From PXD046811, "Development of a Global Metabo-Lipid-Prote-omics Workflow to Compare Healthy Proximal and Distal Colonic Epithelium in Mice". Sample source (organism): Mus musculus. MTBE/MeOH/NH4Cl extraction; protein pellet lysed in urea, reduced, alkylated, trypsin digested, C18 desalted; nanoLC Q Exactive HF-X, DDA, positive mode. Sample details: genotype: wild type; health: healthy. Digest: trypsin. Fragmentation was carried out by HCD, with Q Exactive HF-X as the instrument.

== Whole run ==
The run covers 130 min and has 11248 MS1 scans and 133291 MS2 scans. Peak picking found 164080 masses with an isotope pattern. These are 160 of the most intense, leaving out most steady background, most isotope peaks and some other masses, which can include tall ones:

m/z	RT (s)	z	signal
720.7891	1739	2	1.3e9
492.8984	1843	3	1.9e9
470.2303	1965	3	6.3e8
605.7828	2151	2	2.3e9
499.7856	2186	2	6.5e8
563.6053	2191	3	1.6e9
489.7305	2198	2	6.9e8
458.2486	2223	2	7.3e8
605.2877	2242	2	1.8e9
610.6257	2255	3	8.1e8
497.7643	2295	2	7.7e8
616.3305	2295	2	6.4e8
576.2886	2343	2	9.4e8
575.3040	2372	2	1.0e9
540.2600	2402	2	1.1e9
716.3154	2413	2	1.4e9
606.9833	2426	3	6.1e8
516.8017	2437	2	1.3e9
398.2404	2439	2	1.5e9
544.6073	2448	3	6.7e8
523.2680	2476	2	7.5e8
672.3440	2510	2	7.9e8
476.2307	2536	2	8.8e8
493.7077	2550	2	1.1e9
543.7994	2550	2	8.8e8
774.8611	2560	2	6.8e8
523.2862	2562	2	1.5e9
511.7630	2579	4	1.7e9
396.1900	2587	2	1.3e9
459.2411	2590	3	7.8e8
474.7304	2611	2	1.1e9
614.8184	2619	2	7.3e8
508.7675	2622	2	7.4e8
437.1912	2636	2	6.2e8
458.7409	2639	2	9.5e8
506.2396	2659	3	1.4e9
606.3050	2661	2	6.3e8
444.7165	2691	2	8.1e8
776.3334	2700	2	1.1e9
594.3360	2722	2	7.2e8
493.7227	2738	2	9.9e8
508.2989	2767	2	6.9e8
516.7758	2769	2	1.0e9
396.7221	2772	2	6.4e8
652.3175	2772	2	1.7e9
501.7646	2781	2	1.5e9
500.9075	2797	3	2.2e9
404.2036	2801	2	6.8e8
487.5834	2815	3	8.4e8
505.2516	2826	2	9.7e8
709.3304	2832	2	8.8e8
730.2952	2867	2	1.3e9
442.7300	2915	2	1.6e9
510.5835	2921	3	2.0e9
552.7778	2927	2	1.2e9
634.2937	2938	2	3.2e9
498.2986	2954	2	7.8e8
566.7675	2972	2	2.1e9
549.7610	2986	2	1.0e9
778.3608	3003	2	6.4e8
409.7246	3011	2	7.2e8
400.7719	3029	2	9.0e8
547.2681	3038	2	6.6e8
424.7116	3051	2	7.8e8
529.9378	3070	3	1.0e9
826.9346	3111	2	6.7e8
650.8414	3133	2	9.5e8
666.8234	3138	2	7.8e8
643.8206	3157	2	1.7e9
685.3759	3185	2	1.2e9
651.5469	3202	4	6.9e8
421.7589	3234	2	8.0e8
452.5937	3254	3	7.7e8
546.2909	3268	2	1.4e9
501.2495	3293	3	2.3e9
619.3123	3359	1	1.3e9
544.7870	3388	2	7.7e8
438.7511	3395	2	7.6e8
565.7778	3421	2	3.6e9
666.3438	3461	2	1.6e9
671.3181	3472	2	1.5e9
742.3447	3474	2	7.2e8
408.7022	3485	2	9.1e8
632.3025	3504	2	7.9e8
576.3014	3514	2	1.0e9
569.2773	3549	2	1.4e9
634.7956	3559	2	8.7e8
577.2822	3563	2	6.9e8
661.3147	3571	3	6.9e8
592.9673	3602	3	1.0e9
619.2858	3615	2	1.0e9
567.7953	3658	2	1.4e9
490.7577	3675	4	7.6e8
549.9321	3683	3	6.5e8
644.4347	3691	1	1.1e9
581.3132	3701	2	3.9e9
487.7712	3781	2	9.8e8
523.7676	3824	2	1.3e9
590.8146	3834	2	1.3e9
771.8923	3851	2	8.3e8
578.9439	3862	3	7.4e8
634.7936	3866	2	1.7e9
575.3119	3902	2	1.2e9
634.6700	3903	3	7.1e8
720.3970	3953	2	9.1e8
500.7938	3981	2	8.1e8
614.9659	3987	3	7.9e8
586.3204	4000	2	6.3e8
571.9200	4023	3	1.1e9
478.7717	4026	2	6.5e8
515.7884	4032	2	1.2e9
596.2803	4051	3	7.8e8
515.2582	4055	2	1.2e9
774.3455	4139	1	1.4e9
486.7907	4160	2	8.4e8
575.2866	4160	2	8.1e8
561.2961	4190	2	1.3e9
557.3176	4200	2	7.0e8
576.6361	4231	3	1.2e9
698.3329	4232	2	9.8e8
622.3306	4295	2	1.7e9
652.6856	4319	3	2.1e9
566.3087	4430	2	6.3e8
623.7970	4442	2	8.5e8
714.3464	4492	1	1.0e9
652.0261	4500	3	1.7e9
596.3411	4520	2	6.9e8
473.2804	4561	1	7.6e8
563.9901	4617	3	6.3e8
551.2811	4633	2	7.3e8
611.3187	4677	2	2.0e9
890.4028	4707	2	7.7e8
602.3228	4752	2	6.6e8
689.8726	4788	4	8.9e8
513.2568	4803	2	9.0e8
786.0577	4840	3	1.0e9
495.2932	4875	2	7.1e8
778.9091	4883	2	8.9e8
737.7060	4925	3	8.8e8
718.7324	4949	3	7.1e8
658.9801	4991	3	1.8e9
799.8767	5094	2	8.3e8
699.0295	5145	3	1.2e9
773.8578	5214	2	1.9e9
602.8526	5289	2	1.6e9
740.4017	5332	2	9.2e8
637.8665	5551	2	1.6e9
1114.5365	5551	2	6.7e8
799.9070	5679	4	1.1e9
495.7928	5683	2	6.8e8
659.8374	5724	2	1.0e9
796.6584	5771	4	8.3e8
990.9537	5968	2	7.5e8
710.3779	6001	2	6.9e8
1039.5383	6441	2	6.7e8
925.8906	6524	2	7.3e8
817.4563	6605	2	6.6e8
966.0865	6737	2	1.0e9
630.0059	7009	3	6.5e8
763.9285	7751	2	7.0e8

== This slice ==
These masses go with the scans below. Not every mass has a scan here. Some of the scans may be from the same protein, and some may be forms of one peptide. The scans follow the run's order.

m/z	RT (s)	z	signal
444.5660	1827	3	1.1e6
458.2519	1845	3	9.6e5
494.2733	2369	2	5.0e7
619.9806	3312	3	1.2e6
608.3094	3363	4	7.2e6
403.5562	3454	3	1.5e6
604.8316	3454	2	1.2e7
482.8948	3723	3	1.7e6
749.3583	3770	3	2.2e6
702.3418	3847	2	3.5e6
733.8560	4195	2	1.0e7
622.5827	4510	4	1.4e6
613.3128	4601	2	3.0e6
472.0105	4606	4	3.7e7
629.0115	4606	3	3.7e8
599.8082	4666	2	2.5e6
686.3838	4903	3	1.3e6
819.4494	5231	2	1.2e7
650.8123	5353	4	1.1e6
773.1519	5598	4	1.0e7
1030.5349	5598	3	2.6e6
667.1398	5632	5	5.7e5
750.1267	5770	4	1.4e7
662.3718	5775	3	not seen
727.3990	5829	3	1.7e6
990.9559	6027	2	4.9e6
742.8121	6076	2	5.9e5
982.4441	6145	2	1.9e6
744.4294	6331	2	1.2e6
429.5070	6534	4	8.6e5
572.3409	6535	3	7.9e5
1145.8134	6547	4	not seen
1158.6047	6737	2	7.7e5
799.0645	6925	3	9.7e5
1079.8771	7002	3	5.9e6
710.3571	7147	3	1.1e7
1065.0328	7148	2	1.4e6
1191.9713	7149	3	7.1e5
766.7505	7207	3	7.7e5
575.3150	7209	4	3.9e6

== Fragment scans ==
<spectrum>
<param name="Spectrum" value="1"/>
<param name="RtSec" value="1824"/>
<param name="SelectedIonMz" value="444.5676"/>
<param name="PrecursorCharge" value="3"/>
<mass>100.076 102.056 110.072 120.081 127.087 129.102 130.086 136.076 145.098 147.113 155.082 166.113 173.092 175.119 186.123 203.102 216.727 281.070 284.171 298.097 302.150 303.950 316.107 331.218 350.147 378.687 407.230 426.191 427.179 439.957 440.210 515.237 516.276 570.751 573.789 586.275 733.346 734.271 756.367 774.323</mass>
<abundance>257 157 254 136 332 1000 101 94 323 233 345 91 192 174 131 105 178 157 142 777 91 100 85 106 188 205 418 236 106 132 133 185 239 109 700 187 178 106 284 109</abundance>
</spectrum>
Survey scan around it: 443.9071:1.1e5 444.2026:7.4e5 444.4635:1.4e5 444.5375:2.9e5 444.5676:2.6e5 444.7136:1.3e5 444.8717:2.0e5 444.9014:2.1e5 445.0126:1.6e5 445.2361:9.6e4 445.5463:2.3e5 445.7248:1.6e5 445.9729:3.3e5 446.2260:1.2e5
Fragment annotation:
ion	m/z
y10^2+	573.79
y9^2+	516.28
y1	175.12
b2	186.12
y2	331.22
y2^2+	166.11
Peptide candidates:
1) GKN[Deamidated]C[Carbamidomethyl]VAIAADRR [55%]
2) another sequence or form [45%]
Protein: Proteasome subunit beta type-3 (Psmb3, Q9R1P1), if the peptide is right

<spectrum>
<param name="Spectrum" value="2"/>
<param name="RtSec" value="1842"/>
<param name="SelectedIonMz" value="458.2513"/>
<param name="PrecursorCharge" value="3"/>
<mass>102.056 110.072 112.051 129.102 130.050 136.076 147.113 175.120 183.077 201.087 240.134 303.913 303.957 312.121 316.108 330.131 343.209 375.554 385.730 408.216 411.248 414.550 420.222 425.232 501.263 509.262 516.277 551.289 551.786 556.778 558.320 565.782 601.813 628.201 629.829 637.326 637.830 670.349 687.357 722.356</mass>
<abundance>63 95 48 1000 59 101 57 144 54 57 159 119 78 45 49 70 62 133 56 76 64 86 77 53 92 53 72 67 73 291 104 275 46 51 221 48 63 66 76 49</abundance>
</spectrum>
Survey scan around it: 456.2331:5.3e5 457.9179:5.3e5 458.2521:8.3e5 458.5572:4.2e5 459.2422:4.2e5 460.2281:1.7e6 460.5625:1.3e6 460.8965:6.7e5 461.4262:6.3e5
Fragment annotation:
ion	m/z
y9-H2O^2+	556.78
y9^2+	565.78
y10^2+	629.83
y1	175.12
y4	558.32
immonium H	110.07
y8^2+	501.26
y10^3+	420.22
y5	687.36
y3	411.25
immonium E	102.06
Peptide candidates:
1) IKEGEKEFHVR at M+1 [99%]
Protein: Platelet-activating factor acetylhydrolase 2, cytoplasmic (Pafah2, Q8VDG7)

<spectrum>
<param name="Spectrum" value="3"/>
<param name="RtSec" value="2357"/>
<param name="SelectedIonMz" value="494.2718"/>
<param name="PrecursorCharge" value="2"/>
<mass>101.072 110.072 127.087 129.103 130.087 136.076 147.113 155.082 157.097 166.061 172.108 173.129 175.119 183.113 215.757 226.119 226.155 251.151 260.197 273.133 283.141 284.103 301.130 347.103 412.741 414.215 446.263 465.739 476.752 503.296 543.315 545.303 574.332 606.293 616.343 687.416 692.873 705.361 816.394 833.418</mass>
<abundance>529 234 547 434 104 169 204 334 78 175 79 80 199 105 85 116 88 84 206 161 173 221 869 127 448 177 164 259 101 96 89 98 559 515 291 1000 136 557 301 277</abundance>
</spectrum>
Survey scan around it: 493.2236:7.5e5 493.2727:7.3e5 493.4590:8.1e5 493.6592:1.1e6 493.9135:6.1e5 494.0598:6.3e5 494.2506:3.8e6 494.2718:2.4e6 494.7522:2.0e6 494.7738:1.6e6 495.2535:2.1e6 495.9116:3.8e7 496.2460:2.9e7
Fragment annotation:
ion	m/z
y6	687.42
b2	301.13
y5	574.33
immonium Q	101.07
y7^2+	412.74
immonium H	110.07
y1	175.12
b3	414.22
immonium Y	136.08
a2	273.13
y4	503.30
Peptide candidates:
1) YHLAVTQR [99%]
Protein: Amine oxidase [copper-containing] 3 (Aoc3, O70423)
Probable second peptide in the scan: GPQVC[Carbamidomethyl]GELK/2 at m/z 494.25, with y1 147.11, b2 155.08, y2 260.20, b3 283.14, y4 446.26, y5 606.29, y6 705.36, y7 833.42

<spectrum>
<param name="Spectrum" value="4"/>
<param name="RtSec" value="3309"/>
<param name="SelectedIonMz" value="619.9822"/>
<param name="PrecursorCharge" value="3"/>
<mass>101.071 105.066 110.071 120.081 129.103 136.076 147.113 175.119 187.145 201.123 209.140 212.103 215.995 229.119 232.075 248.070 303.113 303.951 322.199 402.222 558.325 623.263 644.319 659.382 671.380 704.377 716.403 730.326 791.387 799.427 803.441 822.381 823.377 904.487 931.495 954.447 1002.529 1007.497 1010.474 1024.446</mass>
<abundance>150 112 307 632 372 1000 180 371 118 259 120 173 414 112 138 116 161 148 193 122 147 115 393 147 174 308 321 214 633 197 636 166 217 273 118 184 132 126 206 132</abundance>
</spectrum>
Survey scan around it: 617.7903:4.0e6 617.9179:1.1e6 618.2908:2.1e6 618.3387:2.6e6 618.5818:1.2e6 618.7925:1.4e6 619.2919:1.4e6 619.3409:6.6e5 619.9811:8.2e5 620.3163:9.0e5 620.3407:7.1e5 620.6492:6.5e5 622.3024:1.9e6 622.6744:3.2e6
Fragment annotation:
ion	m/z
immonium Y	136.08
y8	803.44
b7	791.39
immonium F	120.08
b6	644.32
y1-H2O	129.10
y7	716.40
y9	904.49
b8	954.45
y1	147.11
y6	659.38
y8^2+	402.22
Peptide candidates:
1) DRGAMIFYTSGTTGRPK [99%]
Protein: Malonate--CoA ligase ACSF3, mitochondrial (Acsf3, Q3URE1)

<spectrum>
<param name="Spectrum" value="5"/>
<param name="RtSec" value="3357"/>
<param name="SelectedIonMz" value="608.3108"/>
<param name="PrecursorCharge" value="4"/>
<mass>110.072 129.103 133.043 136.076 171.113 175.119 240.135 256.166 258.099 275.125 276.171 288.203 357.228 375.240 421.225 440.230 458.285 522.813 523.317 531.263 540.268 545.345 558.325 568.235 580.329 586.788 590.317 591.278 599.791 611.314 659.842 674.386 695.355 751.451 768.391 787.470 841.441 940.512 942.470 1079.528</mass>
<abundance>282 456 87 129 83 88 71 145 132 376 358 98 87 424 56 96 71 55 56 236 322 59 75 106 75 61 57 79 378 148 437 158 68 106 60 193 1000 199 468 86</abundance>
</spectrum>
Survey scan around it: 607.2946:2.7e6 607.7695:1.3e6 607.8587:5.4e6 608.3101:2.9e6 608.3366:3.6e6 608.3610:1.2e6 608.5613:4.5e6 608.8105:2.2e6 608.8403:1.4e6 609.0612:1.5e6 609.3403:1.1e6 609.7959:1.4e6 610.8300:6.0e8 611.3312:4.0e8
Fragment annotation:
ion	m/z
y1-H2O	129.10
y12^2+	659.84
immonium H	110.07
y11^2+	611.31
immonium Y	136.08
y6	751.45
y12^3+	440.23
immonium C(cam)	133.04
y13^2+	695.36
b6	768.39
Peptide candidates:
1) IKYYAELC[Carbamidomethyl]APPGNSDPEHLKK [90%]
Protein: Phosphopentomutase (Pgm2, Q7TSV4)

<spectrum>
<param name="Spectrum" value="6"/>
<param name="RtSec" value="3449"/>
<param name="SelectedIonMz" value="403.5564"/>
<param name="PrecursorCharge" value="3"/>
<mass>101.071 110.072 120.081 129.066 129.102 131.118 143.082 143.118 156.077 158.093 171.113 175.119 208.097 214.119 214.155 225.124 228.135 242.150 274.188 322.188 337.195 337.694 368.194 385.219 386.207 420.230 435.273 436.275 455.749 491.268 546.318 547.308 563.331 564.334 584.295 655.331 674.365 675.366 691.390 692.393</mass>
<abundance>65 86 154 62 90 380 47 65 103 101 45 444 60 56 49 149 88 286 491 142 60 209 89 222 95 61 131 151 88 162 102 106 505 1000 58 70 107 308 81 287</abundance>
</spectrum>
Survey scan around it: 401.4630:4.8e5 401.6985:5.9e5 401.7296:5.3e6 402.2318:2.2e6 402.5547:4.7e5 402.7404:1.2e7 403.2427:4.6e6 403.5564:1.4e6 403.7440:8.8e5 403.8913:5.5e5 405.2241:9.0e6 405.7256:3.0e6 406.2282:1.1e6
Fragment annotation:
ion	m/z
y9^2+	491.27
y1	156.08
y8^2+	455.75
b3	228.14
immonium H	110.07
y5	655.33
a2	101.07
b2	129.07
y7^2+	420.23
y4	584.30
Peptide candidates:
1) AGVAAALAHKYH [90%]
Protein: a variant or close relative of Hemoglobin subunit beta-1 (Hbb-b1, P02088)

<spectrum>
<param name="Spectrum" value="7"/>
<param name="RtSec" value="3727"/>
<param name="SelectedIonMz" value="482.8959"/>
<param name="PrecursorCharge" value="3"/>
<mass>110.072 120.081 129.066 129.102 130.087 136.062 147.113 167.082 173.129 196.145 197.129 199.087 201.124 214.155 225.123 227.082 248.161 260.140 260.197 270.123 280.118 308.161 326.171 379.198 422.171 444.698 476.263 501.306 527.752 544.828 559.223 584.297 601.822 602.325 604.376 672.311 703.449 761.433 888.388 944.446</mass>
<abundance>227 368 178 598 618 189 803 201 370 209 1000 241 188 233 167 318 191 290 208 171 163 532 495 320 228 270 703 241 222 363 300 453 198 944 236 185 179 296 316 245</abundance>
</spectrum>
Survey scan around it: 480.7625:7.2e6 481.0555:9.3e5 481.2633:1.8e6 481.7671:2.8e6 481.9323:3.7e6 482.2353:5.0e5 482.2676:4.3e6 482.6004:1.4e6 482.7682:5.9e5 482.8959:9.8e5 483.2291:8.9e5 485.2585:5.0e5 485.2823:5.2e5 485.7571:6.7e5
Fragment annotation:
ion	m/z
y1	147.11
y1-NH3	130.09
y1-H2O	129.10
immonium F	120.08
y7	888.39
a3	260.14
y7^2+	444.70
y3	422.17
immonium H	110.07
y5	672.31
b3-H2O	270.12
y4^2+	280.12
Peptide candidates:
1) GT[Dehydrated]FASLSELHC[Carbamidomethyl]DK [35%]
2) another sequence or form [65%]
Protein: Hemoglobin subunit beta-1 (Hbb-b1, P02088) (or a close relative), if the peptide is right

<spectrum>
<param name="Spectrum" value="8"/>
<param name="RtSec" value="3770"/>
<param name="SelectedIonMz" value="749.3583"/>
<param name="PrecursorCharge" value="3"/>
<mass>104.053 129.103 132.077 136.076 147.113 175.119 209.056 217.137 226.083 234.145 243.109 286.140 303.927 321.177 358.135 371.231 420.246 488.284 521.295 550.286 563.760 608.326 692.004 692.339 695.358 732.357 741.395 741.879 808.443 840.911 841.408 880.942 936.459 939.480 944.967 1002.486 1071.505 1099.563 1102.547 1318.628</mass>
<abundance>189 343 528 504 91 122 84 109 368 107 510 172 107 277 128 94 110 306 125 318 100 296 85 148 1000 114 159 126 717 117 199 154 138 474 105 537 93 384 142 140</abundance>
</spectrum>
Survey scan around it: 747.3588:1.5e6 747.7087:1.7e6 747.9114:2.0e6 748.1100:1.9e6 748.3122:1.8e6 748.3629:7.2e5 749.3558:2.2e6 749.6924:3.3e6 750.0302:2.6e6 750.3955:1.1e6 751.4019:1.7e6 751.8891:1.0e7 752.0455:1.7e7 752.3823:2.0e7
Fragment annotation:
ion	m/z
y7	695.36
y8	808.44
y18^2+	1002.49
b2	243.11
immonium Y	136.08
y9	939.48
b2-NH3	226.08
y1-H2O	129.10
y6	608.33
y3	321.18
immonium M	104.05
y16^2+	880.94
y10	1102.55
y12	1318.63
y17-NH3^2+	936.46
b3	358.14
y5	521.30
y4	420.25
y2	234.15
y17^2+	944.97
b10-H2O^2+	563.76
y1	147.11
Peptide candidates:
1) NQDQSNLKDTYMLSSTVSSK [99%]
Protein: Phosphopentomutase (Pgm2, Q7TSV4)

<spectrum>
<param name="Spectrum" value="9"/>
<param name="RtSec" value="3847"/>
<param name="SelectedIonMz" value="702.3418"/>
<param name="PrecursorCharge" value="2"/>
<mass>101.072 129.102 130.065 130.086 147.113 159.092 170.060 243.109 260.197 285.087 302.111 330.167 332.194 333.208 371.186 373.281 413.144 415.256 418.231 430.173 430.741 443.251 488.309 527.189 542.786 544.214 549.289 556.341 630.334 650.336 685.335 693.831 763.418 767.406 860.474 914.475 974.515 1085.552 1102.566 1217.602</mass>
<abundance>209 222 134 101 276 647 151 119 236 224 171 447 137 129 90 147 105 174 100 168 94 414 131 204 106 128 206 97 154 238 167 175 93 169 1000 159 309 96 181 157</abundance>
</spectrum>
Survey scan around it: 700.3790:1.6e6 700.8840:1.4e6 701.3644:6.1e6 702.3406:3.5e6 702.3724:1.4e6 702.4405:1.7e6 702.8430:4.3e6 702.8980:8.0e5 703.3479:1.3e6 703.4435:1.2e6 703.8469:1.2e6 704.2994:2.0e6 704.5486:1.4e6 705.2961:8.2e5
Fragment annotation:
ion	m/z
y8	860.47
immonium W	159.09
y9	974.52
y1	147.11
y6	650.34
y1-H2O	129.10
immonium Q	101.07
y5	549.29
b4-NH3	527.19
y10	1102.57
p-NH3^2+	693.83
b2	302.11
b3	430.17
y11	1217.60
b4	544.21
QN internal	243.11
y10-H2O^2+	542.79
b3-NH3	413.14
y1-NH3	130.09
y10-NH3	1085.55
y8^2+	430.74
y7	763.42
Peptide candidates:
1) WDQNPLTSESVK [99%]
Protein: Phosphopentomutase (Pgm2, Q7TSV4)

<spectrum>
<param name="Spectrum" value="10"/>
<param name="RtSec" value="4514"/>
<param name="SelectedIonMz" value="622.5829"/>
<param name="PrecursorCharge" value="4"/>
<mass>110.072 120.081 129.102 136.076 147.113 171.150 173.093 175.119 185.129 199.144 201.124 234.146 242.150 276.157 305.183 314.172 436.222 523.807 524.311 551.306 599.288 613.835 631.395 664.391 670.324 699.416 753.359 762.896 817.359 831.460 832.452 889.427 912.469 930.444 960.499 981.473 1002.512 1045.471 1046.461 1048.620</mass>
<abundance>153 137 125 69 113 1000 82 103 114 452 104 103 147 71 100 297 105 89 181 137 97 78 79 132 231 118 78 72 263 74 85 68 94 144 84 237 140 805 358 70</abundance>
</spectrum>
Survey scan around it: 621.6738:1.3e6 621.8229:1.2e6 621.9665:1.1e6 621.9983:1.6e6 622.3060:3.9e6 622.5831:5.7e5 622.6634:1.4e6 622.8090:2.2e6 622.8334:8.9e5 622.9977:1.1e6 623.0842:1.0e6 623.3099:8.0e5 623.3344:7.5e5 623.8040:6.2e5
Fragment annotation:
ion	m/z
immonium H	110.07
immonium F	120.08
b5	551.31
b6	664.39
y1	175.12
y17^2+	912.47
y18-NH3^2+	960.50
y5	631.40
y14^2+	762.90
b5^2+	276.16
Peptide candidates:
1) RGHSLLPTTPEAHTDGSVPVFIR [60%]
2) another sequence or form [40%]
Protein: Malonate--CoA ligase ACSF3, mitochondrial (Acsf3, Q3URE1), if the peptide is right

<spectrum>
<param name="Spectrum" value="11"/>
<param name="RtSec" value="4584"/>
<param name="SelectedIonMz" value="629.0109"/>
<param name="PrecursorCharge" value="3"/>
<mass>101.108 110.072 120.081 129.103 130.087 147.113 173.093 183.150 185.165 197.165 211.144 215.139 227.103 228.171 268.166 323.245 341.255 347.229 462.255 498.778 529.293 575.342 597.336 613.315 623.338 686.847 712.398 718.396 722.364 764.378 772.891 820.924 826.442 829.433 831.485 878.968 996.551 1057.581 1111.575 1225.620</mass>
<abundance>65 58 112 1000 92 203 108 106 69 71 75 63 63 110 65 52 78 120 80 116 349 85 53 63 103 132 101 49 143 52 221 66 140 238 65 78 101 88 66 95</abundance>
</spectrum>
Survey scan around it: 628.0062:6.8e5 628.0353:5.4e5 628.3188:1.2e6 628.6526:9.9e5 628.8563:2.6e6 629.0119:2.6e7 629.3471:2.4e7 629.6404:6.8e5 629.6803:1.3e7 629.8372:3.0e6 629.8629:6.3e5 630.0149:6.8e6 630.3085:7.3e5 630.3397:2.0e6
Fragment annotation:
ion	m/z
y1-H2O	129.10
y15^2+	829.43
y14^2+	772.89
y1	147.11
y13^2+	722.36
y7	826.44
y12^2+	686.85
y3	347.23
y9^2+	498.78
immonium F	120.08
b2	228.17
TA internal	173.09
p-NH3^3+	623.34
y6	712.40
y9	996.55
y11	1225.62
y1-NH3	130.09
y5	575.34
y4	462.26
b3	341.26
y16^2+	878.97
b2-NH3	211.14
y10	1111.58
y15-NH3^2+	820.92
a1	101.11
y11^2+	613.32
IT internal	215.14
immonium H	110.07
b3-H2O	323.25
y14-NH3^2+	764.38
Peptide candidates:
1) KVITAFNDGLNHLDSLK [99%]
Protein: Hemoglobin subunit beta-1 (Hbb-b1, P02088) (or a close relative)

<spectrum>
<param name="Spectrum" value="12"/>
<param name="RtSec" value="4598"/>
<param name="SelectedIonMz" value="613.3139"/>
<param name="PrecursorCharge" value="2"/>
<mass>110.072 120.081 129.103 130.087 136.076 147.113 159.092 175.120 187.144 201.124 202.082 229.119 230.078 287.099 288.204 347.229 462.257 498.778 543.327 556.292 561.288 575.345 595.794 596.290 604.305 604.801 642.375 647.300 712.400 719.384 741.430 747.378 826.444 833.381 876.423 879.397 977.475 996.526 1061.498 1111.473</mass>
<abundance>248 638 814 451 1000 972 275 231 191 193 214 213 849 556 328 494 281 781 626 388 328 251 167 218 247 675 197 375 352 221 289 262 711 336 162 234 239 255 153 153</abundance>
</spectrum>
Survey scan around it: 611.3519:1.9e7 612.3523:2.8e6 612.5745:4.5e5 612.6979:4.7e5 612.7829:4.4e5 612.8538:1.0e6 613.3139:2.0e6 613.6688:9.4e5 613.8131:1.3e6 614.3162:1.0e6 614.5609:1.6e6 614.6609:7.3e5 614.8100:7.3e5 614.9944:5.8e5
Against scan 11, this peptide measures about 659.40 Da lighter. The peaks in common include scan 11's y1, y3, y4, y5, y6, y7 and y9^2+.
Fragment annotation:
ion	m/z
y1	147.11
b2	230.08
y1-H2O	129.10
y9^2+	498.78
y7	826.44
p-NH3^2+	604.80
b3	287.10
y3	347.23
y1-NH3	130.09
y10^2+	556.29
y6	712.40
y4	462.26
y5	575.35
immonium H	110.07
p-H2O^2+	604.31
b8	879.40
a2	202.08
LD internal	229.12
SL internal	201.12
b10-H2O	1061.50
Peptide candidates:
1) NDGLNHLDSLK [99%]
Protein: Hemoglobin subunit beta-1 (Hbb-b1, P02088) (or a close relative)

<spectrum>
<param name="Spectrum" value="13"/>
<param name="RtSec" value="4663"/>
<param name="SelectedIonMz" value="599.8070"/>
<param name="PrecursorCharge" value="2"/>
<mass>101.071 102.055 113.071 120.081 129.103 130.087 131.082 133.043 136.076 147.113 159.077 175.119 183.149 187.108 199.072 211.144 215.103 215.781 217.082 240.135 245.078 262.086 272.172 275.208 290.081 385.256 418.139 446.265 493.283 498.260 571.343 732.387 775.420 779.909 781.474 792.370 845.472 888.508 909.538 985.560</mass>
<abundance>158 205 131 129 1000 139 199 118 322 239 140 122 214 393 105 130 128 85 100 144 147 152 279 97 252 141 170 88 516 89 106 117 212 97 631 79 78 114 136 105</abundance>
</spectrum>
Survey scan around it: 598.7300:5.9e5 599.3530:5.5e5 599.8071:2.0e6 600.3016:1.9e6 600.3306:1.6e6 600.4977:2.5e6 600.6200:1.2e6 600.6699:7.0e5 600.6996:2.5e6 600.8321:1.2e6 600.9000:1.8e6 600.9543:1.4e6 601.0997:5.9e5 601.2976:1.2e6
Fragment annotation:
ion	m/z
y6	781.47
y2	272.17
b2	290.08
immonium E	102.06
b3	418.14
immonium Q	101.07
a2	262.09
y3	385.26
y7	909.54
y1	175.12
a1	133.04
Peptide candidates:
1) C[Carbamidomethyl]EQPLWIPR [99%]
Protein: Platelet-activating factor acetylhydrolase 2, cytoplasmic (Pafah2, Q8VDG7)

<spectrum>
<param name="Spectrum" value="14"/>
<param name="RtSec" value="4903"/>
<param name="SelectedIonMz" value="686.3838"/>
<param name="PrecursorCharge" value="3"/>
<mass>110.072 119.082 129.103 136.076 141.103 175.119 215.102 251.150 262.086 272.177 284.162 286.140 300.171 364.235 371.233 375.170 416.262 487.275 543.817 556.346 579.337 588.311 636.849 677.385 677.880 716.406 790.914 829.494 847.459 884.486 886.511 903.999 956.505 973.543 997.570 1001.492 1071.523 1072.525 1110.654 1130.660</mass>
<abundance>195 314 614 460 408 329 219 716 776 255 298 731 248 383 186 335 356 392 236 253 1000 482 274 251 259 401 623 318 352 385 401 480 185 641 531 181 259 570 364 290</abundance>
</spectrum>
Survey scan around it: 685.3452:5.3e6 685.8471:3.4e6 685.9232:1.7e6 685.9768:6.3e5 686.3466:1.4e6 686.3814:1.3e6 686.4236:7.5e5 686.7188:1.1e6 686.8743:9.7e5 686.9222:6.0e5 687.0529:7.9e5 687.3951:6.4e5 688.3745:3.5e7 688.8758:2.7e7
Fragment annotation:
ion	m/z
b2	251.15
y14^2+	790.91
y16^2+	904.00
b3	364.24
y15^2+	847.46
y1	175.12
immonium H	110.07
Peptide candidates:
1) LHLLPC[Carbamidomethyl]DVLVSRPAPVDR [90%]
Protein: Ribonuclease H2 subunit C (Rnaseh2c, Q9CQ18)
Probable second peptide in the scan: TC[Carbamidomethyl]ILDVNPQALK/2 at m/z 686.37, with b2 262.09, b3 375.17, y5 556.35, y8 884.49, y9 997.57, y10 1110.65

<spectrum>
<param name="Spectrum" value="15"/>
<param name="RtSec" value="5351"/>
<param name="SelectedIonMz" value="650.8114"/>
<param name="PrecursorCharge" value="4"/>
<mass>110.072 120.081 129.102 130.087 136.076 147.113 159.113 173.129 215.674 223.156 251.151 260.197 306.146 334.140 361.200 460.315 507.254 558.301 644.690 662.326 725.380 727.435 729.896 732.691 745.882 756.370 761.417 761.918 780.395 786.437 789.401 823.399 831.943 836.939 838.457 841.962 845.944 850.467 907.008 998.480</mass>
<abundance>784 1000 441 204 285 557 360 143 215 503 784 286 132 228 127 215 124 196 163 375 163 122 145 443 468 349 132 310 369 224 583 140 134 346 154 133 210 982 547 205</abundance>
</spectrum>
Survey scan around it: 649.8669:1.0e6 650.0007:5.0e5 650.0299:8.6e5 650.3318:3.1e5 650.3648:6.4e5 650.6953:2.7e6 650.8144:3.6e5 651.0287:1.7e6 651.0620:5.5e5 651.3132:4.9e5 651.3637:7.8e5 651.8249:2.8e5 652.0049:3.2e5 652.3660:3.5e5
Fragment annotation:
ion	m/z
immonium F	120.08
immonium H	110.07
y5	662.33
b3	306.15
Peptide candidates:
1) GTFASLSELHC[Carbamidomethyl]DRLHVDPENFR [20%]
2) VLFENKDIHC[Carbamidomethyl]SDEEDVLC[Carbamidomethyl]HIK [10%]
3) [Formyl]-GTFASLSELHC[Carbamidomethyl]DKLHVDPENFR [5%]
4) another sequence or form [65%]

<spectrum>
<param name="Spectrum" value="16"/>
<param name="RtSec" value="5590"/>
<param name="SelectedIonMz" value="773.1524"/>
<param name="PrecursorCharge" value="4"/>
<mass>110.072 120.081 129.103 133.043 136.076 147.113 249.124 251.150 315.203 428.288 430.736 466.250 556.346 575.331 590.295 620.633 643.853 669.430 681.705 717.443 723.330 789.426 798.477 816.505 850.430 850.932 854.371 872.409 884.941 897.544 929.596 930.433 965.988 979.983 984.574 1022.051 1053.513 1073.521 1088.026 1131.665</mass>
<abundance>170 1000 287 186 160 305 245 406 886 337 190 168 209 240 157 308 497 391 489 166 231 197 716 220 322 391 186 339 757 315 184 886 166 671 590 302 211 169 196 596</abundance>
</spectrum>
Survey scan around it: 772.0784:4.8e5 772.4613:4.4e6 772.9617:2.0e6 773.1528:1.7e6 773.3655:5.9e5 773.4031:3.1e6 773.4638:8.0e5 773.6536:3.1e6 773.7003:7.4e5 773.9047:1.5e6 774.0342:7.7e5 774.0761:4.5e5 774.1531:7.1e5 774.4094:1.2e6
Fragment annotation:
ion	m/z
immonium F	120.08
y3	315.20
y7	798.48
b19^2+	979.98
y9	984.57
b13^2+	643.85
b2	251.15
y6	669.43
b17^2+ 13C	850.93
y4	428.29
b17^2+	850.43
y8	897.54
b18^3+	620.63
y1	147.11
y1-H2O	129.10
b6	575.33
b20^2+	1053.51
y5	556.35
b8	789.43
b21-H2O^2+	1088.03
b9^2+	430.74
immonium C(cam)	133.04
immonium H	110.07
b10^2+	466.25
Peptide candidates:
1) HLGPGLVDAAQARPSDNC[Carbamidomethyl]VFSVELQLPAK [99%]
Protein: Amine oxidase [copper-containing] 3 (Aoc3, O70423) (or a close relative)

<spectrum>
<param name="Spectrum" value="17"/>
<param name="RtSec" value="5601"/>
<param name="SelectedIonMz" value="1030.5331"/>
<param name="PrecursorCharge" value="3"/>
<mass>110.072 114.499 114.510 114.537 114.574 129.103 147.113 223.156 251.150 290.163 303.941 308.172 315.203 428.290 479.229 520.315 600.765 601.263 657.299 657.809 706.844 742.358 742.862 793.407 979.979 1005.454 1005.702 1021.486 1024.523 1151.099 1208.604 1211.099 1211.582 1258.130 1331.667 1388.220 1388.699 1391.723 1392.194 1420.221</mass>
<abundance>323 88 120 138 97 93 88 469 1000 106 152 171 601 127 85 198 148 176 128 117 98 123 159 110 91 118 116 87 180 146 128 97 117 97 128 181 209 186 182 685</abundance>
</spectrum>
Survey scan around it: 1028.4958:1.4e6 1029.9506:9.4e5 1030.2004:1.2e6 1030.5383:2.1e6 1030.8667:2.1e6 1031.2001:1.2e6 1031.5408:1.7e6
The same neutral mass as scan 16, at another charge and at about the same time. The peaks in common include scan 16's b2, b19^2+, y1, y3 and y4.
Fragment annotation:
ion	m/z
b2	251.15
y27^2+	1420.22
y3	315.20
a2	223.16
immonium H	110.07
y26^2+	1391.72
b26^2+	1388.22
p-H2O^3+	1024.52
b3	308.17
y21^2+	1151.10
y22^2+	1208.60
b25^2+	1331.67
y4	428.29
b16^2+	793.41
b3-H2O	290.16
y23^2+	1258.13
b23^2+	1211.10
y1-H2O	129.10
b19^2+	979.98
y1	147.11
Peptide candidates:
1) HLGPGLVDAAQARPSDNC[Carbamidomethyl]VFSVELQLPAK [90%]
Protein: Amine oxidase [copper-containing] 3 (Aoc3, O70423) (or a close relative)

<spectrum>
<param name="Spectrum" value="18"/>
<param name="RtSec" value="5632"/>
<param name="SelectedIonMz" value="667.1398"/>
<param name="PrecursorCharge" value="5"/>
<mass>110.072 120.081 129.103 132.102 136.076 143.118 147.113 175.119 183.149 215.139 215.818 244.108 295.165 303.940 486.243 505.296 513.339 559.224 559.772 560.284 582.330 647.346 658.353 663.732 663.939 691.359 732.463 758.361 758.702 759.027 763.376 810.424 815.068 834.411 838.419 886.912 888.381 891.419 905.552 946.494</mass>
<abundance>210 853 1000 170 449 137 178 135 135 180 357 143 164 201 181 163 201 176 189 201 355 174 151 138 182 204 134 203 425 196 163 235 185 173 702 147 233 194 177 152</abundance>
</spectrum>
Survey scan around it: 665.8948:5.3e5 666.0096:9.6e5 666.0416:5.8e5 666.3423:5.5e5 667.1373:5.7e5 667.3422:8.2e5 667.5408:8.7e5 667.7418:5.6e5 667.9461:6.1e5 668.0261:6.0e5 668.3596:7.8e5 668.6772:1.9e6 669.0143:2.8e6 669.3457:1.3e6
Fragment annotation:
ion	m/z
y1-H2O	129.10
immonium F	120.08
y20^3+ 13C	758.70
y7	888.38
immonium H	110.07
y20^3+	758.36
b5	513.34
y24^3+	891.42
y22^3+	815.07
y1	147.11
y4	559.22
b9	946.49
p-NH3^5+	663.73
Peptide candidates:
1) KVITAFNDGLN[Deamidated]HLDSLKGTFASLSELHC[Carbamidomethyl]DK [50%]
2) KVITAFNDGLNHLDSLKGTFASLSELHC[Carbamidomethyl]DK at M+1 [20%]
3) KVITAFN[Deamidated]DGLNHLDSLKGTFASLSELHC[Carbamidomethyl]DK [5%]
4) another sequence or form [25%]
Protein: Hemoglobin subunit beta-1 (Hbb-b1, P02088) (or a close relative), if the peptide is right

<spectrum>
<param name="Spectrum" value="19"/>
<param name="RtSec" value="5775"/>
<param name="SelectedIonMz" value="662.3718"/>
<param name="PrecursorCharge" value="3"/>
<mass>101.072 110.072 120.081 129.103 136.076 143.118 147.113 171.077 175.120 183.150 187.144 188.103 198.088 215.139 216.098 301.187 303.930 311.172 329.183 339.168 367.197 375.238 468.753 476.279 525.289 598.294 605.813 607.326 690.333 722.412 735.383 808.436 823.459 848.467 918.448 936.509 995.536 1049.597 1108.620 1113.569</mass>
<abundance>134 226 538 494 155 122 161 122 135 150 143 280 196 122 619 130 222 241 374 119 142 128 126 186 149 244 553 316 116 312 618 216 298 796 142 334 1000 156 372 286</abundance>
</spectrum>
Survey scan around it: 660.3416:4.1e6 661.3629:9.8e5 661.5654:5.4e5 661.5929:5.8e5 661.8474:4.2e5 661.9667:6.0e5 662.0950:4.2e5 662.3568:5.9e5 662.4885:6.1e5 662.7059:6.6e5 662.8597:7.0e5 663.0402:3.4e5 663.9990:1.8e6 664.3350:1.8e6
Fragment annotation:
ion	m/z
y1-H2O	129.10
y6	722.41
y7	823.46
b5	598.29
b7	808.44
y1	147.11
immonium Y	136.08
b9^2+	525.29
immonium Q	101.07
b8^2+	468.75
b6-H2O^2+	339.17
Peptide candidates:
1) RQPESPLQLLTPTYITK [90%]
Protein: Sentrin-specific protease 8 (Senp8, Q9D2Z4)

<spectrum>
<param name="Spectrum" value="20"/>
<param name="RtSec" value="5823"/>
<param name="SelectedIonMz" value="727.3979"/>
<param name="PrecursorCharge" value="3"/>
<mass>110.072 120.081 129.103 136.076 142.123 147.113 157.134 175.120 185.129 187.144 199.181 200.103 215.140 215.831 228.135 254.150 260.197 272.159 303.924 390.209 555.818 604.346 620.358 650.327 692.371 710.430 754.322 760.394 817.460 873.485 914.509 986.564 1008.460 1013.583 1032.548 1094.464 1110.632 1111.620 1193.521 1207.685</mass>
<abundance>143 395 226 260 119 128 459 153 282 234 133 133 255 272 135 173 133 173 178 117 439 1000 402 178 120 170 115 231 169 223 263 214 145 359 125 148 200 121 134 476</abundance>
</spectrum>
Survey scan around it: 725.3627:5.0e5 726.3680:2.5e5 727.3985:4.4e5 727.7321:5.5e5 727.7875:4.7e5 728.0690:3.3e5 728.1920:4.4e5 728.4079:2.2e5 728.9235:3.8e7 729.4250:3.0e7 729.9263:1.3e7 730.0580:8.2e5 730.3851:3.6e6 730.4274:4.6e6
Fragment annotation:
ion	m/z
y11^2+	604.35
y11	1207.69
a2	157.13
y10^2+	555.82
immonium F	120.08
y9	1013.58
b2	185.13
TL internal	215.14
TL-CO internal	187.14
y1-H2O	129.10
y10	1110.63
b3-H2O	254.15
b3	272.16
y7	817.46
immonium H	110.07
VQ internal	228.14
y1	147.11
Peptide candidates:
1) ALSMTLVQEPPPVSTVVHFK [90%]
Protein: Tensin-3 (Tns3, Q5SSZ5)
Probable second peptide in the scan: EHVEVC[Carbamidomethyl]PDAGVIIQELSQR/3 at m/z 727.03, with y1 175.12, y3 390.21, b6 754.32, y6 760.39, y7 873.49, y8 986.56, b10 1094.46, b11 1193.52

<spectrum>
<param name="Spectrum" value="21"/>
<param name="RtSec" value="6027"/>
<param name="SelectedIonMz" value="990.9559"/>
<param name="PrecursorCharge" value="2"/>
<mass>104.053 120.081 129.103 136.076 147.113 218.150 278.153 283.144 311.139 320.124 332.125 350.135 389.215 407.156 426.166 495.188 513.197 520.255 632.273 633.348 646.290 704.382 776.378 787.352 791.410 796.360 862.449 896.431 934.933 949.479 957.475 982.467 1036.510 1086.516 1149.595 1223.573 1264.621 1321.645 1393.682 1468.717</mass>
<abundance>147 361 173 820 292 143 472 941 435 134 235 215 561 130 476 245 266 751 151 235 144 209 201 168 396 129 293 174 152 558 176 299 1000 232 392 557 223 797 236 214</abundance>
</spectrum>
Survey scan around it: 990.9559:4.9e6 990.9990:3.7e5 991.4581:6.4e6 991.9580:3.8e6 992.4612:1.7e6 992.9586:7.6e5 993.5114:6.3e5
Fragment annotation:
ion	m/z
y11	1036.51
a2	283.14
immonium Y	136.08
y14	1321.65
y5	520.26
y4	389.22
y10	949.48
b3	426.17
b2	311.14
y8	791.41
y12	1149.60
immonium F	120.08
y9	862.45
y1	147.11
b4	513.20
b4-H2O	495.19
FDS-H2O internal	332.13
y13	1264.62
FDS internal	350.14
y15	1468.72
y7	704.38
y1-H2O	129.10
immonium M	104.05
y2	218.15
FGD internal	320.12
DSFG internal	407.16
Peptide candidates:
1) YFDSFGDLSSASAIMGNAK [99%]
Protein: Hemoglobin subunit beta-1 (Hbb-b1, P02088) (or a close relative)

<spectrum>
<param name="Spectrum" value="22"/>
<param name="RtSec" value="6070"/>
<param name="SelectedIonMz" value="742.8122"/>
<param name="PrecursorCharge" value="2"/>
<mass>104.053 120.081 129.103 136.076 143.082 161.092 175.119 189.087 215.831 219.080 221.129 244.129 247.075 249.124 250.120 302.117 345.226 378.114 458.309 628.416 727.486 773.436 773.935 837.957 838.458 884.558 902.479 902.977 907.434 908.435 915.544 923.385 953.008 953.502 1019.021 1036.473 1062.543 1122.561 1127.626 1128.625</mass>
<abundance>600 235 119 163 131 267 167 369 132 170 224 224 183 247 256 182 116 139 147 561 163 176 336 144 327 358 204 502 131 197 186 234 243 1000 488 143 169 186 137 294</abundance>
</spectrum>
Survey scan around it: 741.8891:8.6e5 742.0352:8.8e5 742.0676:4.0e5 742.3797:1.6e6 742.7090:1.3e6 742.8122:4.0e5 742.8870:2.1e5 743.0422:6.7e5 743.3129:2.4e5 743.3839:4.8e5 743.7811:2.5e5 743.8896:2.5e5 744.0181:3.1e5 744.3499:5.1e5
Fragment annotation:
ion	m/z
immonium M	104.05
y6	923.39
b2	247.08
a2	219.08
y1	175.12
y7	1036.47
b3	378.11
Peptide candidates:
1) DMMAIC[Carbamidomethyl]WLC[Carbamidomethyl]ER [99%]
Protein: Tripartite motif-containing protein 12A (Trim12a, Q99PQ1)

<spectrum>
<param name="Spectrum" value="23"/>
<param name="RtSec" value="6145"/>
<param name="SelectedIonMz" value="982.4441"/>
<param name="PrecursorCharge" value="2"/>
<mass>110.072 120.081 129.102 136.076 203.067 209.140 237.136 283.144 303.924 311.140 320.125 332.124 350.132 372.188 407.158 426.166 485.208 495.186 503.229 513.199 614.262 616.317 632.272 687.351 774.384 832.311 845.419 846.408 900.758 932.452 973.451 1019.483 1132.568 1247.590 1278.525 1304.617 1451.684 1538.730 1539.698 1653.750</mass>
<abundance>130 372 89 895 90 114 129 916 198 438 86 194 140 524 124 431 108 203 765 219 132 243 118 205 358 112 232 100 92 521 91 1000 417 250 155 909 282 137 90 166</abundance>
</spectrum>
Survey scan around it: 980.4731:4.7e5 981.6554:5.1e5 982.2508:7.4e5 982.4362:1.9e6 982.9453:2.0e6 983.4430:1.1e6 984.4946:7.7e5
Against scan 21, the neutral mass is about 17.02 Da lighter. The peaks in common include that scan's b2, b3 and b4. Shifted by that mass: that scan's y4 to 372.19, y5 to 503.23, y7 to 687.35, y8 to 774.38, y9 to 845.42.
Fragment annotation:
ion	m/z
y11	1019.48
a2	283.14
y14	1304.62
immonium Y	136.08
y5	503.23
y4	372.19
y10	932.45
b2	311.14
b3	426.17
y12	1132.57
immonium F	120.08
y8	774.38
y15	1451.68
y13	1247.59
y6	616.32
y9	845.42
b4	513.20
y7	687.35
b4-H2O	495.19
FDS-H2O internal	332.12
y17	1653.75
FDS internal	350.13
y16	1538.73
DSFG internal	407.16
b7	832.31
DS internal	203.07
y1-H2O	129.10
FGD internal	320.13
Peptide candidates:
1) YFDSFGDLSSASAIMGN[Ammonia-loss]AK [70%]
2) another sequence or form [30%]
Protein: Hemoglobin subunit beta-1 (Hbb-b1, P02088) (or a close relative), if the peptide is right

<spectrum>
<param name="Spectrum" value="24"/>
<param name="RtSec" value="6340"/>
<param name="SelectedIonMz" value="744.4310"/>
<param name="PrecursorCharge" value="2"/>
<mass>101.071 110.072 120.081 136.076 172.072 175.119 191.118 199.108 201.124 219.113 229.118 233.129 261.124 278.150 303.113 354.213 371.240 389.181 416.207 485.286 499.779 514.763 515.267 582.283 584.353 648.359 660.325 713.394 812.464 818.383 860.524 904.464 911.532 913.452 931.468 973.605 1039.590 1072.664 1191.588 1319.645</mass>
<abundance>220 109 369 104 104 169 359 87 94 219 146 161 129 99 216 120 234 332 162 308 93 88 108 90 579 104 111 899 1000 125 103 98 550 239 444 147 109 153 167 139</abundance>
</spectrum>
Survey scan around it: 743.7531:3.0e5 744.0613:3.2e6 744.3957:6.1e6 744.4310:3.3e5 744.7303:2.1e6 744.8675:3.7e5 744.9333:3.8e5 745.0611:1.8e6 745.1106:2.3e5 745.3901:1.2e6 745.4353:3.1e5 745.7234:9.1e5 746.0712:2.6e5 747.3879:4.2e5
Fragment annotation:
ion	m/z
b3	303.11
y10	1072.66
y9	973.61
immonium H	110.07
b5	515.27
y6	648.36
b2	172.07
Peptide candidates:
1) GNMIVIVLGHHLGK [75%]
2) another sequence or form [25%]
Protein: Hemoglobin subunit beta-1 (Hbb-b1, P02088) (or a close relative), if the peptide is right

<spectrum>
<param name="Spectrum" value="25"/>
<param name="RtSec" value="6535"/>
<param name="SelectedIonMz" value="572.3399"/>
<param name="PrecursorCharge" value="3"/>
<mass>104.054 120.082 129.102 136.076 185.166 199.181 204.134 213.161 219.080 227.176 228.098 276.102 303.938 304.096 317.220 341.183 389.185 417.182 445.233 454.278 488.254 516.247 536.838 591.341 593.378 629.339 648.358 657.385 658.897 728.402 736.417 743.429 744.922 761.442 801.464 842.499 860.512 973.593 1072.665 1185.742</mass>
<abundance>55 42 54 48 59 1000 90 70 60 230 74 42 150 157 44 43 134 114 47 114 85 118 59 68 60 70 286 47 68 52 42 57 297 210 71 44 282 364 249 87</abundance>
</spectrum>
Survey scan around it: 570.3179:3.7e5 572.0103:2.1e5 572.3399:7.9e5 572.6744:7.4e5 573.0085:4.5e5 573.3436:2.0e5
Fragment annotation:
ion	m/z
a2	199.18
y9	973.59
y14^2+	744.92
y6	648.36
y8	860.51
y10	1072.67
b2	227.18
y7	761.44
GN[Deamidated]M internal	304.10
LGN[Deamidated]M internal	417.18
y4	454.28
y2	204.13
y11	1185.74
y15^2+	801.46
IV internal	213.16
y12^2+	658.90
y5	591.34
y11^2+	593.38
y10^2+	536.84
IV-CO internal	185.17
immonium M	104.05
y1-H2O	129.10
LGHH internal	445.23
y3	317.22
Peptide candidates:
1) LLGN[Deamidated]MIVIVLGHHLGK [98%]
Protein: Hemoglobin subunit beta-1 (Hbb-b1, P02088) (or a close relative)

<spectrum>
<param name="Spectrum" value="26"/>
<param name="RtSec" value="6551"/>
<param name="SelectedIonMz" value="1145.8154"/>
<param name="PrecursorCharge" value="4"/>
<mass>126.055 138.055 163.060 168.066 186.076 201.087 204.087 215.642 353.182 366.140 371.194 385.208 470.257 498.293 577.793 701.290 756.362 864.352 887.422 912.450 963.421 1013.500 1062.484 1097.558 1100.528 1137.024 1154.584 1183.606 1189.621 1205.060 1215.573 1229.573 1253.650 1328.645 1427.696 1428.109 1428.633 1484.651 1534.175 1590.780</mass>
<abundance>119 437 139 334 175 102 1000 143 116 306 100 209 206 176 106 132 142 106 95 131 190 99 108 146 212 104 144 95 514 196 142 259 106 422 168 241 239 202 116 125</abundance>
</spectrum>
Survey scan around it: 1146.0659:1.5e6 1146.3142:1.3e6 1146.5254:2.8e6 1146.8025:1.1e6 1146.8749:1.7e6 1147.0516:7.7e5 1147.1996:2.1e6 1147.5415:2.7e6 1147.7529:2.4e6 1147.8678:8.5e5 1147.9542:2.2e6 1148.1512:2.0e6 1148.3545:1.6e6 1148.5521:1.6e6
Fragment annotation: no assignments
Peptide candidates: no peptide assigned

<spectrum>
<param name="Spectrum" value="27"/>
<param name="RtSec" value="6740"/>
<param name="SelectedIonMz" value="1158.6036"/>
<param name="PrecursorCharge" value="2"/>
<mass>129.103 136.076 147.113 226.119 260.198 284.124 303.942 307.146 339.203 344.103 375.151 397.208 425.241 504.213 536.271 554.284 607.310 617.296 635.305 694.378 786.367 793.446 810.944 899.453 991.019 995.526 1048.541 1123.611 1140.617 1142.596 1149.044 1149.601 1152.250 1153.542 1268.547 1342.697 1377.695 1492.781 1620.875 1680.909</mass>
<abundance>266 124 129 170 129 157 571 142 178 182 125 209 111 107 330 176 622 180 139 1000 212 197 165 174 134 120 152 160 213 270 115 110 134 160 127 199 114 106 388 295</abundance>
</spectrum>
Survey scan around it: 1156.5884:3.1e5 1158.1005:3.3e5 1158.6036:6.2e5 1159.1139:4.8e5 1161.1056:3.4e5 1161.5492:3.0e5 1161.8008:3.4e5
Fragment annotation:
ion	m/z
y6	694.38
a6	607.31
y15	1680.91
y10	1142.60
y1-H2O	129.10
y3	397.21
y12	1342.70
y7	793.45
b6-H2O	617.30
PQI internal	339.20
b6	635.31
y1	147.11
SSEA internal	375.15
immonium Y	136.08
y9	995.53
p-NH3^2+	1149.60
Peptide candidates:
1) FLSSEAPQITVFMAVPTVYSK at M+1 [90%]
Protein: Malonate--CoA ligase ACSF3, mitochondrial (Acsf3, Q3URE1)

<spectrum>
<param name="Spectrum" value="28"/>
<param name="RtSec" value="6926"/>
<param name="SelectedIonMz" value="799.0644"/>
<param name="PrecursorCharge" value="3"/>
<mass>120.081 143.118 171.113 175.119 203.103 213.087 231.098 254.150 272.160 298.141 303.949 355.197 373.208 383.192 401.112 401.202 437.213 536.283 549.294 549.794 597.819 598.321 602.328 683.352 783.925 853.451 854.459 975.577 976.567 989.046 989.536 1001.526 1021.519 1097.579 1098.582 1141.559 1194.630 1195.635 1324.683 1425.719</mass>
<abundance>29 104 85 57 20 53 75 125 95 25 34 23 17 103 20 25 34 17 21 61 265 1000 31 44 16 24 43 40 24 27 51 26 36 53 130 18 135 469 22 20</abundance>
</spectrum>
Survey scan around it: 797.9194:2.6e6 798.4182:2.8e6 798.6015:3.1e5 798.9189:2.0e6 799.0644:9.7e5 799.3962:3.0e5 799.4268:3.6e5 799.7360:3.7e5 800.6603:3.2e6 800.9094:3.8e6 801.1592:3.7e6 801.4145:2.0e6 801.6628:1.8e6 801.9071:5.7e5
Fragment annotation:
ion	m/z
y1	175.12
y8	975.58
immonium F	120.08
y17^2+	989.05
b4-H2O	401.11
y13^2+	783.93
Peptide candidates:
1) C[Pyro-carbamidomethyl]TSSPAEIAMFLEPLDLPHKR [35%]
2) another sequence or form [65%]
Protein: Sentrin-specific protease 8 (Senp8, Q9D2Z4), if the peptide is right

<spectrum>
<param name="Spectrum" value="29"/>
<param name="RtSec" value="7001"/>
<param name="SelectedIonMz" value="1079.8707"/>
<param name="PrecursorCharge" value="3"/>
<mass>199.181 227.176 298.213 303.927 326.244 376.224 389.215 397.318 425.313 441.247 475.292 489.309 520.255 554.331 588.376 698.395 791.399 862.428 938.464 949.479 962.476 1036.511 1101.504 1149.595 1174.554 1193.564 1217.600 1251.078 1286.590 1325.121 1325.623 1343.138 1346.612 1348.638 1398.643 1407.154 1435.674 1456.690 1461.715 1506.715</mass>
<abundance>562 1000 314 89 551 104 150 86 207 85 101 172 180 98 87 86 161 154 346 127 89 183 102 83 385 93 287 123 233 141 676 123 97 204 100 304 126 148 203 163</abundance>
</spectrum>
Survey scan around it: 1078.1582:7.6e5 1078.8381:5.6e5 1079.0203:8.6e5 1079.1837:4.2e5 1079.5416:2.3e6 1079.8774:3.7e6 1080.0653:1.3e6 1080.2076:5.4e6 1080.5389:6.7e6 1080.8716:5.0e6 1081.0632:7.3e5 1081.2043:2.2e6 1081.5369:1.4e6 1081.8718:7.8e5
Against scan 21, the neutral mass is about 1256.69 Da heavier. Shared peaks include that scan's y4, y5, y10, y11 and y12.
Fragment annotation:
ion	m/z
b2	227.18
y24^2+	1325.62
a2	199.18
b3	326.24
y25^2+	1407.15
b4	425.31
y11	1036.51
y5	520.26
y4	389.22
y26^2+	1456.69
y10	949.48
LVVY internal	475.29
y25-NH3^2+	1398.64
b5	588.38
a4	397.32
y12	1149.60
Peptide candidates:
1) LLVVYPWTQ[Deamidated]RYFDSFGDLSSASAIMGNAK [75%]
2) another sequence or form [25%]
Protein: Hemoglobin subunit beta-1 (Hbb-b1, P02088) (or a close relative), if the peptide is right

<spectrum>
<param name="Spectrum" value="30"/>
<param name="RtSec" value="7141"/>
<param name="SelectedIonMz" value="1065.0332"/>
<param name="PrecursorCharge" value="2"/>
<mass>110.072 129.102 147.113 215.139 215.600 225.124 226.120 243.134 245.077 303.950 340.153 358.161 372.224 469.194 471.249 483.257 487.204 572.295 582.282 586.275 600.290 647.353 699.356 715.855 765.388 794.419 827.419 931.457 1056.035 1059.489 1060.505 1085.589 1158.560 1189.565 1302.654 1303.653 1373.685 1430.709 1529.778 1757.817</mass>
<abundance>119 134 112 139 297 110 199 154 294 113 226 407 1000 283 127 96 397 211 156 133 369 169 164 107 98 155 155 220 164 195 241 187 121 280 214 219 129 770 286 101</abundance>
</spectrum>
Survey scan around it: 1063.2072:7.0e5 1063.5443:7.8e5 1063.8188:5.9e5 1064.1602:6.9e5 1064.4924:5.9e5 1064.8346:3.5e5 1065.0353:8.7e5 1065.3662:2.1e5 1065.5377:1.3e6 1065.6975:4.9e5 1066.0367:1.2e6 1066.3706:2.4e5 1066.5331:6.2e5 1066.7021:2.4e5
Fragment annotation:
ion	m/z
y3	372.22
y12	1430.71
b3	358.16
b4	487.20
b5	600.29
DE internal	245.08
y13	1529.78
b4-H2O	469.19
y9	1189.57
b3-H2O	340.15
y10 13C	1303.65
y10	1302.65
a5	572.30
QP internal	226.12
y5	647.35
b6	699.36
p-H2O^2+	1056.04
b5-H2O	582.28
y6	794.42
b8	827.42
b2	243.13
a2	215.14
y1-H2O	129.10
y9-H2O^2+	586.28
y11	1373.69
LDEL internal	471.25
immonium H	110.07
y1	147.11
b2-H2O	225.12
y12^2+	715.86
y13^2+	765.39
y4-NH3	483.26
Peptide candidates:
1) ELDELVGAIEEHFFQPQK [99%]
Protein: Phosphopentomutase (Pgm2, Q7TSV4)

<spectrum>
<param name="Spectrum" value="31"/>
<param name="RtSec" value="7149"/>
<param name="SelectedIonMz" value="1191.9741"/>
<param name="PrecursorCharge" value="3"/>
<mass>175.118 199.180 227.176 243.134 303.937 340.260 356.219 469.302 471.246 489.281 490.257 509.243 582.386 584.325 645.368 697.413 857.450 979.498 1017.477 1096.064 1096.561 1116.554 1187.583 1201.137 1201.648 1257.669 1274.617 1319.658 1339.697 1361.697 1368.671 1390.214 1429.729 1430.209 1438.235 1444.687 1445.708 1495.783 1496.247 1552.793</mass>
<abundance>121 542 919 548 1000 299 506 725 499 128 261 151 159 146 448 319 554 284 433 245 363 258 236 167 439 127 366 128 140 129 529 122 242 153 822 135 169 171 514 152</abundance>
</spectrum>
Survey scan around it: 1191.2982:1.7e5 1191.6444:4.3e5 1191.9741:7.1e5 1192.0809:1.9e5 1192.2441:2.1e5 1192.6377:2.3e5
Fragment annotation:
ion	m/z
b2	227.18
b4	469.30
y9	857.45
LE internal	243.13
a2	199.18
y29^2+	1496.25
ILE internal	356.22
LELD internal	471.25
y7	645.37
y10	1017.48
y13	1274.62
y22^2+	1096.56
b6	697.41
b3	340.26
y11	1116.55
y28-H2O^2+	1429.73
y12	1187.58
b5	582.39
y28-NH3^2+	1430.21
y30^2+	1552.79
y10^2+	509.24
y26^2+	1339.70
y5	489.28
y27^2+	1390.21
y1	175.12
Peptide candidates:
1) LILELDPTFEPIPTHLN[Deamidated]ALGISAVC[Carbamidomethyl]PDGVGSGLR at M+1 [80%]
2) LILELDPTFEPIPTHLNALGISAVC[Carbamidomethyl]PDGVGSGLR at M+2 [10%]
Protein: Tensin-3 (Tns3, Q5SSZ5)

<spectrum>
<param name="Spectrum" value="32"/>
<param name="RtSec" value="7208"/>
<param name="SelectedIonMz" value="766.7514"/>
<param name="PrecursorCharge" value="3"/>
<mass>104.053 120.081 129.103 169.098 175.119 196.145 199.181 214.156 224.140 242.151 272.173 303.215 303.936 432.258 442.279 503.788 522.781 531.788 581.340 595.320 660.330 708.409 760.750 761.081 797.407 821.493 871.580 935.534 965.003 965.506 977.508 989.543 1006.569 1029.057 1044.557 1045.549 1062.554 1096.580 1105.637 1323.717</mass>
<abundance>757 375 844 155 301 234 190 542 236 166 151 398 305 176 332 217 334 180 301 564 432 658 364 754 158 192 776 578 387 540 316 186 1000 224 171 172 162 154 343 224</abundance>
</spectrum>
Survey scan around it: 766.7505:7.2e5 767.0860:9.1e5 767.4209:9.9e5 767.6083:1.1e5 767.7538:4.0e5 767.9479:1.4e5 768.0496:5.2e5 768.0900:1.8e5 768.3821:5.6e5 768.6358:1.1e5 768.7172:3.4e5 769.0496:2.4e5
Fragment annotation:
ion	m/z
y8	1006.57
immonium M	104.05
p-NH3^3+	761.08
y5	708.41
y7	935.53
y4	595.32
a2	214.16
y16^2+ 13C	965.51
y2	303.22
y16^2+	965.00
p-H2O^3+	760.75
y9	1105.64
b9-H2O^2+	522.78
y1	175.12
b2-H2O	224.14
y17^2+	1029.06
y11	1323.72
y8^2+	503.79
y6	821.49
y8-NH3	989.54
b9^2+	531.79
y3	432.26
b9-NH3	1045.55
b9-H2O	1044.56
b2	242.15
Peptide candidates:
1) QIKPYTLMSMVANLLYEKR [99%]
Protein: Proteasome subunit beta type-3 (Psmb3, Q9R1P1)

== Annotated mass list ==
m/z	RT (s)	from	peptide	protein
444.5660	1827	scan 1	GKN[Deamidated]C[Carbamidomethyl]VAIAADRR (uncertain)	Psmb3, if the peptide is right
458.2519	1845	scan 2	IKEGEKEFHVR at M+1	Pafah2
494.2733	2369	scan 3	YHLAVTQR	Aoc3
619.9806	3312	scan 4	DRGAMIFYTSGTTGRPK	Acsf3
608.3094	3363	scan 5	IKYYAELC[Carbamidomethyl]APPGNSDPEHLKK	Pgm2
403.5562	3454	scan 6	AGVAAALAHKYH	a variant or close relative of Hbb-b1
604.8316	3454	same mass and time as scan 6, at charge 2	AGVAAALAHKYH	a variant or close relative of Hbb-b1
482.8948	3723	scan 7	GT[Dehydrated]FASLSELHC[Carbamidomethyl]DK (only a guess)	Hbb-b1 (or a close relative), if the peptide is right
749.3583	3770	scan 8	NQDQSNLKDTYMLSSTVSSK	Pgm2
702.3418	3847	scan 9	WDQNPLTSESVK	Pgm2
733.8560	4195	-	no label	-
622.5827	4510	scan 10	RGHSLLPTTPEAHTDGSVPVFIR (uncertain)	Acsf3, if the peptide is right
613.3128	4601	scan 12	NDGLNHLDSLK	Hbb-b1 (or a close relative)
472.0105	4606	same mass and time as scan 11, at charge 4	KVITAFNDGLNHLDSLK	Hbb-b1 (or a close relative)
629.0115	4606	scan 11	KVITAFNDGLNHLDSLK	Hbb-b1 (or a close relative)
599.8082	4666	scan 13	C[Carbamidomethyl]EQPLWIPR	Pafah2
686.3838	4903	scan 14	LHLLPC[Carbamidomethyl]DVLVSRPAPVDR	Rnaseh2c
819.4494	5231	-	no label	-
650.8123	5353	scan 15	GTFASLSELHC[Carbamidomethyl]DRLHVDPENFR (only a guess)	-
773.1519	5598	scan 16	HLGPGLVDAAQARPSDNC[Carbamidomethyl]VFSVELQLPAK	Aoc3 (or a close relative)
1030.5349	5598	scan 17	HLGPGLVDAAQARPSDNC[Carbamidomethyl]VFSVELQLPAK	Aoc3 (or a close relative)
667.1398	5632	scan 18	KVITAFNDGLN[Deamidated]HLDSLKGTFASLSELHC[Carbamidomethyl]DK (only a guess)	Hbb-b1 (or a close relative), if the peptide is right
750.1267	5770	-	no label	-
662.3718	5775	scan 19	RQPESPLQLLTPTYITK	Senp8
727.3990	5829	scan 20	ALSMTLVQEPPPVSTVVHFK	Tns3
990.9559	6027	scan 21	YFDSFGDLSSASAIMGNAK	Hbb-b1 (or a close relative)
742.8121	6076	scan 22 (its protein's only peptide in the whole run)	DMMAIC[Carbamidomethyl]WLC[Carbamidomethyl]ER	Trim12a (rests on one peptide)
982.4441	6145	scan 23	YFDSFGDLSSASAIMGN[Ammonia-loss]AK (uncertain)	Hbb-b1 (or a close relative), if the peptide is right
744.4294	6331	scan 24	GNMIVIVLGHHLGK (uncertain)	Hbb-b1 (or a close relative), if the peptide is right
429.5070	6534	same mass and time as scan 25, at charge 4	LLGN[Deamidated]MIVIVLGHHLGK	Hbb-b1 (or a close relative)
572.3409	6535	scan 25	LLGN[Deamidated]MIVIVLGHHLGK	Hbb-b1 (or a close relative)
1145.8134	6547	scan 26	no label	-
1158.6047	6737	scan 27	FLSSEAPQITVFMAVPTVYSK at M+1	Acsf3
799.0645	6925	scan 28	C[Pyro-carbamidomethyl]TSSPAEIAMFLEPLDLPHKR (only a guess)	Senp8, if the peptide is right
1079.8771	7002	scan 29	LLVVYPWTQ[Deamidated]RYFDSFGDLSSASAIMGNAK (uncertain)	Hbb-b1 (or a close relative), if the peptide is right
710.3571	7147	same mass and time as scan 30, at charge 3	ELDELVGAIEEHFFQPQK	Pgm2
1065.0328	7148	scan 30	ELDELVGAIEEHFFQPQK	Pgm2
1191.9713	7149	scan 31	LILELDPTFEPIPTHLN[Deamidated]ALGISAVC[Carbamidomethyl]PDGVGSGLR at M+1 (uncertain)	Tns3
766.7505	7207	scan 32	QIKPYTLMSMVANLLYEKR	Psmb3
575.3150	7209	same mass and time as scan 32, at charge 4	QIKPYTLMSMVANLLYEKR	Psmb3

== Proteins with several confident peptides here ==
- Scans 2 and 13: 2 peptides of Platelet-activating factor acetylhydrolase 2, cytoplasmic (Pafah2, Q8VDG7). These scans cover residues 46-54 and 169-179 of its 390 residues.
- Scans 3, 16 and 17: 2 peptides of Amine oxidase [copper-containing] 3 (Aoc3, O70423). These scans cover residues 78-106 and 630-637 of its 765 residues. 1 of the peptides could also come from a close relative.
- Scans 4 and 27: 2 peptides of Malonate--CoA ligase ACSF3, mitochondrial (Acsf3, Q3URE1). These scans cover residues 194-210 and 279-299 of its 583 residues. Scan 10 may belong here too.
- Scans 5, 8, 9 and 30: 4 peptides of Phosphopentomutase (Pgm2, Q7TSV4). These scans cover residues 33-44, 371-390 and 574-612 of its 620 residues.
- Scans 6, 11, 12, 21 and 25: 5 peptides of Hemoglobin subunit beta-1 (Hbb-b1, P02088) or of its close relatives. Scans 7, 18, 23, 24 and 29 may belong here too.
- Scans 20 and 31: 2 peptides of Tensin-3 (Tns3, Q5SSZ5). These scans cover residues 705-738 and 1328-1347 of its 1440 residues.